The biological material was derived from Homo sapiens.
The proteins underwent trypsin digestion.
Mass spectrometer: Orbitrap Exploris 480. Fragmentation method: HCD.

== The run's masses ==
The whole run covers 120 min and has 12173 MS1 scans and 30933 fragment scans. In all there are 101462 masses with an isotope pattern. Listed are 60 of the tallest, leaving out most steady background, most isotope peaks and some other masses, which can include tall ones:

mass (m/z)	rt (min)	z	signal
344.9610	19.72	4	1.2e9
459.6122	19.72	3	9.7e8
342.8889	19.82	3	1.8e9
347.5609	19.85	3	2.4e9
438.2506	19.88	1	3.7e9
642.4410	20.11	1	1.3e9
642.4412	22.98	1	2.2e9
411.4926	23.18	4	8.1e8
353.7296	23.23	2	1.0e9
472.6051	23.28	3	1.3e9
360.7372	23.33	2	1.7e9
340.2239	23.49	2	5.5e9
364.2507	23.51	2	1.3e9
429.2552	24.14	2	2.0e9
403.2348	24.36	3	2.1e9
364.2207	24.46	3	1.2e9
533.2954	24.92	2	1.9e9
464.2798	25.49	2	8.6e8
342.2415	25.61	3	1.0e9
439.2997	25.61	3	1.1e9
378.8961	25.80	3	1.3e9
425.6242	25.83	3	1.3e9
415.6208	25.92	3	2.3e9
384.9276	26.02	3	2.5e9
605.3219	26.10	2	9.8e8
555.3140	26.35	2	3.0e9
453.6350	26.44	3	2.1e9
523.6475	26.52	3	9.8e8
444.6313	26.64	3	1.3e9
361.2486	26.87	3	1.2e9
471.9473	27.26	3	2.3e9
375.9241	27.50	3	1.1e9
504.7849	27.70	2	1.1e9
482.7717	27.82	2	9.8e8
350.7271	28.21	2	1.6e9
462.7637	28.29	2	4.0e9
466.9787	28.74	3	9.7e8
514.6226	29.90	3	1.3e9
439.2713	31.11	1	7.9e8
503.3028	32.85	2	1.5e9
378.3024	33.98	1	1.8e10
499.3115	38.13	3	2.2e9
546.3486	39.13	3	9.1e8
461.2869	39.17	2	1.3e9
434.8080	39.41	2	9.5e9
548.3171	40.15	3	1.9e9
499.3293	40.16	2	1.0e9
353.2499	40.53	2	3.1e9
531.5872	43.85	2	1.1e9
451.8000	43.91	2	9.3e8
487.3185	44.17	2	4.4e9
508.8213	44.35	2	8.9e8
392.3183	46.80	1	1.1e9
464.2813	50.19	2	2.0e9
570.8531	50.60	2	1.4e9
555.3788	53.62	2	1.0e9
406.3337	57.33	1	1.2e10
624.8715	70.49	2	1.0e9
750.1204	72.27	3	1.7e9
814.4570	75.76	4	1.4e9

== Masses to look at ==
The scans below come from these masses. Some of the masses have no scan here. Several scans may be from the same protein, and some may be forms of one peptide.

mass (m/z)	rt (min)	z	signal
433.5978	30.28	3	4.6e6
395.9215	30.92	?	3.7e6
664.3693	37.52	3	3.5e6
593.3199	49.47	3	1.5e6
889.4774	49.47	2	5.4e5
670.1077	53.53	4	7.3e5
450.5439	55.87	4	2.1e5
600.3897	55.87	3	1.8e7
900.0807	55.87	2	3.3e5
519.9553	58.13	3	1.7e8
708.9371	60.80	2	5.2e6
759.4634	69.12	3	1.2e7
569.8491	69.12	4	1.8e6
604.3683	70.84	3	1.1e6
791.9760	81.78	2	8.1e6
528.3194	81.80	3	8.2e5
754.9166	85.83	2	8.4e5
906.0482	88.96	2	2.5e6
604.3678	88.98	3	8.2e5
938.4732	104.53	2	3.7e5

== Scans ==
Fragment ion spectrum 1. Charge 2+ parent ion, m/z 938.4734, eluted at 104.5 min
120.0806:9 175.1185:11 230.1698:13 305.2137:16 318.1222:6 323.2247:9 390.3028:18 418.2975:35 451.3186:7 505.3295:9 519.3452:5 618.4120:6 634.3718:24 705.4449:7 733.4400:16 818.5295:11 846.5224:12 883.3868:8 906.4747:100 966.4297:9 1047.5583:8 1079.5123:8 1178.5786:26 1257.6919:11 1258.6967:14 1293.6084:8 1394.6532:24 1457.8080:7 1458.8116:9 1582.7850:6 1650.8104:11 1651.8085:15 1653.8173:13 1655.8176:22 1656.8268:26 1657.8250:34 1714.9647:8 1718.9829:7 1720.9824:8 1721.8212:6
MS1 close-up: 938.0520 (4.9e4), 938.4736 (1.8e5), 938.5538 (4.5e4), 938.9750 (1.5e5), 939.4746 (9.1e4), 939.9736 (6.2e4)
Suggested sequence: [TMTpro]-ITDVIM[Oxidation]AFQAMC[Carbamidomethyl]R [high]
Peaks accounted for: 120.0806 imm. F; 175.1185 y1+; 305.2137 tag ion; 318.1222 y2-NH3+; 390.3028 a1+; 418.2975 b1+; 519.3452 b2+; 634.3718 b3+; 705.4449 a4+; 733.4400 b4+; 818.5295 a5+; 846.5224 b5+; 883.3868 y7+; 906.4747 precursor-CH4SO++; 966.4297 y8-CH4SO+; 1079.5123 y9-CH4SO+; 1178.5786 y10-CH4SO+; 1293.6084 y11-CH4SO+; 1394.6532 y12-CH4SO+

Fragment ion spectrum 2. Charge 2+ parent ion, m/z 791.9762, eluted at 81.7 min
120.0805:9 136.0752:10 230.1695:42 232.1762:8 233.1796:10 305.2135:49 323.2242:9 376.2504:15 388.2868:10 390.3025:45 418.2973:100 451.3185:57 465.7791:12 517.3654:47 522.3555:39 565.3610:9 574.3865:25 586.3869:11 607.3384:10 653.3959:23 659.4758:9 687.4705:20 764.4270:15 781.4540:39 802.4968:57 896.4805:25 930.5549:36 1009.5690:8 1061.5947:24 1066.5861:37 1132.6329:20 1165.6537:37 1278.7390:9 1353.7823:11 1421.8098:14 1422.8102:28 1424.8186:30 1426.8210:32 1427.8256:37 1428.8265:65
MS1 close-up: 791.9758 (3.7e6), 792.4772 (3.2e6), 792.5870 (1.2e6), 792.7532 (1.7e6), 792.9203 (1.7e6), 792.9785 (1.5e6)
Suggested sequence: [TMTpro]-IVGLDQMAK[TMTpro] [very high]
Peaks accounted for: 305.2135 tag ion; 390.3025 a1+; 418.2973 b1+; 451.3185 y1+; 517.3654 b2+; 522.3555 y2+; 574.3865 b3+; 653.3959 y3+; 659.4758 a4+; 687.4705 b4+; 764.4270 y4-NH3+; 781.4540 y4+; 802.4968 b5+; 896.4805 y5+; 930.5549 b6+; 1009.5690 y6+; 1061.5947 b7+; 1066.5861 y7+; 1132.6329 b8+; 1165.6537 y8+

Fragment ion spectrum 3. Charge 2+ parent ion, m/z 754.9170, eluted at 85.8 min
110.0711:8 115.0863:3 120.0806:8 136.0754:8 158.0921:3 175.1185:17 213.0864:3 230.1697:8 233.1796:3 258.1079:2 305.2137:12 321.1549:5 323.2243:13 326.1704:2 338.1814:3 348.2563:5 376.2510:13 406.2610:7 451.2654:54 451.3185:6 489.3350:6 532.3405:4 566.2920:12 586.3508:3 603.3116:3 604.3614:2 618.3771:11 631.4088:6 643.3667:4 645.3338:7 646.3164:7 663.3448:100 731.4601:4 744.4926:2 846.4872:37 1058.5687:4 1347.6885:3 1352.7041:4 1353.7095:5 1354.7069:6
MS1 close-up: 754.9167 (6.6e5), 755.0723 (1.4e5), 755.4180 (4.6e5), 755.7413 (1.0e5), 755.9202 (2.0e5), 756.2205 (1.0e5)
Suggested sequence: [TMTpro]-ALELDPN[Deamidated]LYR [very high]
Peaks accounted for: 136.0754 imm. Y; 158.0921 y1-NH3+; 175.1185 y1+; 213.0864 internal DP; 305.2137 tag ion; 321.1549 y2-NH3+; 326.1704 internal LDP; 338.1814 y2+; 348.2563 a1+; 376.2510 b1+; 451.2654 y3+; 489.3350 b2+; 566.2920 y4+; 618.3771 b3+; 646.3164 y5-NH3+; 663.3448 y5+; 731.4601 b4+; 846.4872 b5+; 1058.5687 b7+

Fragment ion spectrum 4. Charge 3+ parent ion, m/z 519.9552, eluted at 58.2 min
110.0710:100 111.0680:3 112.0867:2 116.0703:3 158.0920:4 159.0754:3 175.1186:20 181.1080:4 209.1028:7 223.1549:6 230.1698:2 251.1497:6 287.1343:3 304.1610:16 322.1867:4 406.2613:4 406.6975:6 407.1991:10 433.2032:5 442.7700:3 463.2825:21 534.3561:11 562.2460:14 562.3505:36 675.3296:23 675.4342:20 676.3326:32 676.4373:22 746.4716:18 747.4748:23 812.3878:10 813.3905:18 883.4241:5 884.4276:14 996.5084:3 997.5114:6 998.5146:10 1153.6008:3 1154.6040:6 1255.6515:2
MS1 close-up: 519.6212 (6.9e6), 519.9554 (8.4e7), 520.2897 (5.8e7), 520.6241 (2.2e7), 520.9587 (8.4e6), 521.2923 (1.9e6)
Suggested sequence: [TMTpro]-TGVLAHLEEER [very high]
Peaks accounted for: 110.0710 imm. H; 112.0867 imm. R-NH3; 158.0920 y1-NH3+; 175.1186 y1+; 181.1080 internal AH-CO; 209.1028 internal AH; 223.1549 internal HL-CO; 251.1497 internal HL; 287.1343 y2-NH3+; 304.1610 y2+; 322.1867 internal LAH; 406.2613 b1+; 406.6975 y6++; 433.2032 y3+; 463.2825 b2+; 534.3561 a3+; 562.2460 y4+; 562.3505 b3+; 675.3296 y5+; 675.4342 b4+; 746.4716 b5+; 812.3878 y6+; 883.4241 y7+; 996.5084 y8+

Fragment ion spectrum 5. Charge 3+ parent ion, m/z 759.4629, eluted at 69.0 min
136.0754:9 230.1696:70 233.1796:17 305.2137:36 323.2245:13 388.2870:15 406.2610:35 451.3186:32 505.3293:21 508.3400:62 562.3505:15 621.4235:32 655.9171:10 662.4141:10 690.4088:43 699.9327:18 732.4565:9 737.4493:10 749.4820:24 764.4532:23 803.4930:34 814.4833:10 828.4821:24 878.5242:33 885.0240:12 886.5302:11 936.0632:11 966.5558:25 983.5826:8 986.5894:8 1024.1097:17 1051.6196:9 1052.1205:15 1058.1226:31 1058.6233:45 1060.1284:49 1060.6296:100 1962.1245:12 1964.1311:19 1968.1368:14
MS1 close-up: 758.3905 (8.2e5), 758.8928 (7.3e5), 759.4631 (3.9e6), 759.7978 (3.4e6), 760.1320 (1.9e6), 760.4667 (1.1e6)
Suggested sequence: [TMTpro]-TVGQLYK[TMTpro]EQLGK[TMTpro] [very high]
Peaks accounted for: 136.0754 imm. Y; 305.2137 tag ion; 406.2610 b1+; 451.3186 y1+; 505.3293 b2+; 508.3400 y2+; 562.3505 b3+; 621.4235 y3+; 655.9171 y6++; 662.4141 a4+; 690.4088 b4+; 699.9327 b7++; 732.4565 y4-NH3+; 737.4493 y7++; 749.4820 y4+; 764.4532 b8++; 803.4930 b5+; 828.4821 b9++; 878.5242 y5+; 885.0240 b10++; 886.5302 y10++; 936.0632 y11++; 966.5558 b6+

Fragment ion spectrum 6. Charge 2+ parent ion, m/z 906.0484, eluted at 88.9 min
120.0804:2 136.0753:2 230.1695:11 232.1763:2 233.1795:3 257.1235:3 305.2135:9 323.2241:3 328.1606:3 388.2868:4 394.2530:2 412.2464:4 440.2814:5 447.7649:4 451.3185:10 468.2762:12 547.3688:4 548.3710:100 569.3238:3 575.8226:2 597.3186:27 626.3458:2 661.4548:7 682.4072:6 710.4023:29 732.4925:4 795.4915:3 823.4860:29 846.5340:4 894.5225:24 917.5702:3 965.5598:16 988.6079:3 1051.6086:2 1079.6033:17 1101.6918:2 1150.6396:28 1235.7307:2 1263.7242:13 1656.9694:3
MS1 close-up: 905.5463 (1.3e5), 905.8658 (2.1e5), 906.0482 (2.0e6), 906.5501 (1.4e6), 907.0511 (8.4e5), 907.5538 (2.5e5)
Suggested sequence: [TMTpro]-YEILAANAIPK[TMTpro] [very high]
Peaks accounted for: 136.0753 imm. Y; 257.1235 internal AAN; 305.2135 tag ion; 328.1606 internal AANA; 440.2814 a1+; 451.3185 y1+; 468.2762 b1+; 548.3710 y2+; 569.3238 a2+; 597.3186 b2+; 661.4548 y3+; 682.4072 a3+; 710.4023 b3+; 732.4925 y4+; 795.4915 a4+; 823.4860 b4+; 846.5340 y5+; 894.5225 b5+; 917.5702 y6+; 965.5598 b6+; 988.6079 y7+; 1051.6086 a7+; 1079.6033 b7+; 1101.6918 y8+; 1150.6396 b8+; 1235.7307 a9+; 1263.7242 b9+

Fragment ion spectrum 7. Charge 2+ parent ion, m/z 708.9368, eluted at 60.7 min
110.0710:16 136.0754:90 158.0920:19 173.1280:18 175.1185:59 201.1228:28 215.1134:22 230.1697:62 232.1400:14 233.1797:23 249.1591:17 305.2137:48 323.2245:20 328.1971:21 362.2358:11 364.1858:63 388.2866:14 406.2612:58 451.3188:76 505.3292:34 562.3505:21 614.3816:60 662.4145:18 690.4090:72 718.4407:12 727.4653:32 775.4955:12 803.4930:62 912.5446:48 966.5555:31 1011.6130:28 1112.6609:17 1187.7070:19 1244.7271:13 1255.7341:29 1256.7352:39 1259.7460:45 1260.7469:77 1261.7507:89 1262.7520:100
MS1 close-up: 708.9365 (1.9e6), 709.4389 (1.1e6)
Compared with scan 5, this peptide measures about 859.51 Da lighter. Recurring here: scan 5's b1+, b2+, b3+, b4+, b5+, b6+ and y1+.
Suggested sequence: [TMTpro]-TVGQLYK[TMTpro] [very high]
Peaks accounted for: 136.0754 imm. Y; 305.2137 tag ion; 406.2612 b1+; 451.3188 y1+; 505.3292 b2+; 562.3505 b3+; 614.3816 y2+; 662.4145 a4+; 690.4090 b4+; 727.4653 y3+; 775.4955 a5+; 803.4930 b5+; 912.5446 y5+; 966.5555 b6+; 1011.6130 y6+

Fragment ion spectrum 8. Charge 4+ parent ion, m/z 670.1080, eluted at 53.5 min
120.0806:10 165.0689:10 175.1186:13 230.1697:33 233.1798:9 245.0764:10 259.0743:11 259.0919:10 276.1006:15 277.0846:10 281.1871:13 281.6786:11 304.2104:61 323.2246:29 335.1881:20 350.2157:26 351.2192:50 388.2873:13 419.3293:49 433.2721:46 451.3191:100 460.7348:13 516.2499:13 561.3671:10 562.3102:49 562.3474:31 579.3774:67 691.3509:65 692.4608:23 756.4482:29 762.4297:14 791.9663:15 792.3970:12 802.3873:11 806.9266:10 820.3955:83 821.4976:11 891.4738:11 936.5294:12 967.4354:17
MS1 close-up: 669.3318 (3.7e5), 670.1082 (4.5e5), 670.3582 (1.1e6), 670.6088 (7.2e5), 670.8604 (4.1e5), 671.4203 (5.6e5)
Suggested sequence: [TMTpro]-QEEEM[Oxidation]QAK[TMTpro]E[Methyl]DELQK[TMTpro] [high]
Peaks accounted for: 245.0764 internal DE; 259.0743 internal EM[Oxidation]-H2O; 259.0919 internal EE; 276.1006 internal M[Oxidation]Q; 277.0846 internal EM[Oxidation]; 281.6786 y2-NH3++; 433.2721 b1+; 451.3191 y1+; 561.3671 y2-H2O+; 562.3102 b2+; 562.3474 y2-NH3+; 579.3774 y2+; 691.3509 b3+; 692.4608 y3+; 756.4482 y7++; 762.4297 internal AK[TMTpro]E[Methyl]D; 791.9663 y8++; 802.3873 b4-H2O+; 820.3955 b4+; 821.4976 y4+; 936.5294 y5+; 967.4354 b5+

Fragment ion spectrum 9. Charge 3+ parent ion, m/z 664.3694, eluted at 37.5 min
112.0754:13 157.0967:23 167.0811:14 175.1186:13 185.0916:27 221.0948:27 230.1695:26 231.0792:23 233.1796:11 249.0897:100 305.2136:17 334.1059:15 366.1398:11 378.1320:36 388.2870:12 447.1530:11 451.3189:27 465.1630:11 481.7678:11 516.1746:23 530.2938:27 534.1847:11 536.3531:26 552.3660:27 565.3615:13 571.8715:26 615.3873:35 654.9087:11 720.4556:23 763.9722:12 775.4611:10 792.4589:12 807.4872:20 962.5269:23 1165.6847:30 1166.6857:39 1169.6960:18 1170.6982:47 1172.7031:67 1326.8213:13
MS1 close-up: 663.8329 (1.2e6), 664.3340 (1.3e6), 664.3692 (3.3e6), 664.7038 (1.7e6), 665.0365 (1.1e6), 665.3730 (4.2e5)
Suggested sequence: M[Oxidation]TESSLPSASK[TMTpro]TK[TMTpro] [very high]
Peaks accounted for: 185.0916 b2-CH4SO+; 221.0948 a2+; 231.0792 b2-H2O+; 249.0897 b2+; 305.2136 tag ion; 378.1320 b3+; 447.1530 b4-H2O+; 451.3189 y1+; 465.1630 b4+; 534.1847 b5-H2O+; 536.3531 y4++; 552.3660 y2+; 571.8715 y5++; 615.3873 y6++; 654.9087 y7-H2O++; 720.4556 y8++; 763.9722 y9++; 775.4611 internal PSASK[TMTpro]; 807.4872 y10++; 1326.8213 y7+

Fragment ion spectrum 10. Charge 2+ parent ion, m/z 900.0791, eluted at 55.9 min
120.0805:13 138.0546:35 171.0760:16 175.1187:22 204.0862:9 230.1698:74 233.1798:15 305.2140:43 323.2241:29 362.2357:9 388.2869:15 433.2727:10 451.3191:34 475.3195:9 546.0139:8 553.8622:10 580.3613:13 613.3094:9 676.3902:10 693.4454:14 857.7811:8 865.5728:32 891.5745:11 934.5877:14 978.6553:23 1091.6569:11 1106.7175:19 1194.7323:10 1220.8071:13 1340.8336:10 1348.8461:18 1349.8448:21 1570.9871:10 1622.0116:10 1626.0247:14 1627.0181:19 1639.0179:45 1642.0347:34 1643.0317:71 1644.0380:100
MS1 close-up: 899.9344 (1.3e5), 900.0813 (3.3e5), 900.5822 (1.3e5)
Suggested sequence: [TMTpro]-QK[TMTpro]LQLEK[TMTpro] [very high]
Peaks accounted for: 305.2140 tag ion; 433.2727 b1+; 451.3191 y1+; 553.8622 b4++; 580.3613 y2+; 693.4454 y3+; 865.5728 b2+; 891.5745 precursor-NH3++; 934.5877 y5+; 978.6553 b3+; 1106.7175 b4+; 1348.8461 b6+; 1349.8448 b6+ isotope

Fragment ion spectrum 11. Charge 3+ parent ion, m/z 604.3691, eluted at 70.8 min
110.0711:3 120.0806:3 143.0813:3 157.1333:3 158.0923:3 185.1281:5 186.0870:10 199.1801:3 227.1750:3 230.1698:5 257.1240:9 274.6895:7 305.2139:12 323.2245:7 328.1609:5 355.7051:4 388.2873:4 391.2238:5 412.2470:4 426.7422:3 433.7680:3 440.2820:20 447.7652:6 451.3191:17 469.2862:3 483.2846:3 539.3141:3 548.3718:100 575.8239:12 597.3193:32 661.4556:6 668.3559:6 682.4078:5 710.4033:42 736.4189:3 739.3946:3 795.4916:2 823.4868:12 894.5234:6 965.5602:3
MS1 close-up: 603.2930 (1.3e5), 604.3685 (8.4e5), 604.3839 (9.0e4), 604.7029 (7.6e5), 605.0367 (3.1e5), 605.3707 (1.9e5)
Same neutral mass as scan 6, at another charge, but 18 min earlier. The peaks in common include that scan's b2+, b3+, b4+, b5+, b6+, y1+, y2+ and y3+.
Suggested sequence: [TMTpro]-YEILAANAIPK[TMTpro] [very high]
Peaks accounted for: 143.0813 internal AA; 157.1333 internal LA-CO; 158.0923 internal AN-CO; 185.1281 internal LA; 186.0870 internal AN; 199.1801 internal IL-CO; 227.1750 internal IL; 257.1240 internal AAN; 274.6895 y2++; 305.2139 tag ion; 328.1609 internal AANA; 440.2820 a1+; 451.3191 y1+; 548.3718 y2+; 597.3193 b2+; 661.4556 y3+; 682.4078 a3+; 710.4033 b3+; 795.4916 a4+; 823.4868 b4+; 894.5234 b5+; 965.5602 b6+

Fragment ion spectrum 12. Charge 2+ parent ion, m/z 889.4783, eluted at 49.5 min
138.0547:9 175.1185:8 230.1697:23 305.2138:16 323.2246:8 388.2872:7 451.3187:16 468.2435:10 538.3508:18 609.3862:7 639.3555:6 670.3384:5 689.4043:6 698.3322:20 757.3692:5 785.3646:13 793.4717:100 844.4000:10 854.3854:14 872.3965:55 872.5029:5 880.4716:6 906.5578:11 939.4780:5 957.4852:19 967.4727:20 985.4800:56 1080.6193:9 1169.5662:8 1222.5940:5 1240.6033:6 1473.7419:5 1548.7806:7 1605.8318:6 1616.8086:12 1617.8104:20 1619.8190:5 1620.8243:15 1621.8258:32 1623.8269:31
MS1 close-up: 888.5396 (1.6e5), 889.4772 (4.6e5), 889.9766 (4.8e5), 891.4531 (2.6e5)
Suggested sequence: [TMTpro]-M[Dioxidation]TESSLPSASK[TMTpro] [high]
Peaks accounted for: 305.2138 tag ion; 451.3187 y1+; 468.2435 b1+; 538.3508 y2+; 609.3862 y3+; 670.3384 a3+; 698.3322 b3+; 757.3692 a4+; 785.3646 b4+; 793.4717 y5+; 844.4000 a5+; 854.3854 b5-H2O+; 872.3965 b5+; 880.4716 precursor-H2O++; 906.5578 y6+; 957.4852 a6+; 967.4727 b6-H2O+; 985.4800 b6+; 1080.6193 y8+; 1169.5662 b8+; 1222.5940 b9-H2O+; 1240.6033 b9+

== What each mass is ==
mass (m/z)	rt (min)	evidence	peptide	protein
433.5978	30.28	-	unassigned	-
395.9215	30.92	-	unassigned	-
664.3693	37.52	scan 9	M[Oxidation]TESSLPSASK[TMTpro]TK[TMTpro]	MYH11
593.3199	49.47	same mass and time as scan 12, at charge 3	[TMTpro]-M[Dioxidation]TESSLPSASK[TMTpro]	MYH11
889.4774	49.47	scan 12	[TMTpro]-M[Dioxidation]TESSLPSASK[TMTpro]	MYH11
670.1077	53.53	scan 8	[TMTpro]-QEEEM[Oxidation]QAK[TMTpro]E[Methyl]DELQK[TMTpro]	MYH11
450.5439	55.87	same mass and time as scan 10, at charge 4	[TMTpro]-QK[TMTpro]LQLEK[TMTpro]	MYH11 (or a close relative)
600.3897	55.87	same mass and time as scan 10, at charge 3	[TMTpro]-QK[TMTpro]LQLEK[TMTpro]	MYH11 (or a close relative)
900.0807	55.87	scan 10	[TMTpro]-QK[TMTpro]LQLEK[TMTpro]	MYH11 (or a close relative)
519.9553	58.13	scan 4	[TMTpro]-TGVLAHLEEER	MYH11
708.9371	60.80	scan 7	[TMTpro]-TVGQLYK[TMTpro]	MYH11 (or a close relative)
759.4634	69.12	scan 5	[TMTpro]-TVGQLYK[TMTpro]EQLGK[TMTpro]	MYH11
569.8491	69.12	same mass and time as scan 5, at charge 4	[TMTpro]-TVGQLYK[TMTpro]EQLGK[TMTpro]	MYH11
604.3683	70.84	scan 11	[TMTpro]-YEILAANAIPK[TMTpro]	MYH11
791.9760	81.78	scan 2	[TMTpro]-IVGLDQMAK[TMTpro]	MYH11
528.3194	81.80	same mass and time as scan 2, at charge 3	[TMTpro]-IVGLDQMAK[TMTpro]	MYH11
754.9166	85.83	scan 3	[TMTpro]-ALELDPN[Deamidated]LYR	MYH11 (or a close relative)
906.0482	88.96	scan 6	[TMTpro]-YEILAANAIPK[TMTpro]	MYH11
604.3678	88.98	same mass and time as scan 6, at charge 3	[TMTpro]-YEILAANAIPK[TMTpro]	MYH11
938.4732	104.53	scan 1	[TMTpro]-ITDVIM[Oxidation]AFQAMC[Carbamidomethyl]R	MYH11

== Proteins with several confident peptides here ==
- Scans 1, 2, 3, 4, 5, 6, 7, 8, 9, 10, 11 and 12: 11 peptides of Myosin-11 (MYH11, P35749). These scans cover residues 625-646, 652-663, 728-738, 753-762, 772-782, 786-798, 850-863 and 967-973 of its 1972 residues. 3 of the peptides could also come from a close relative.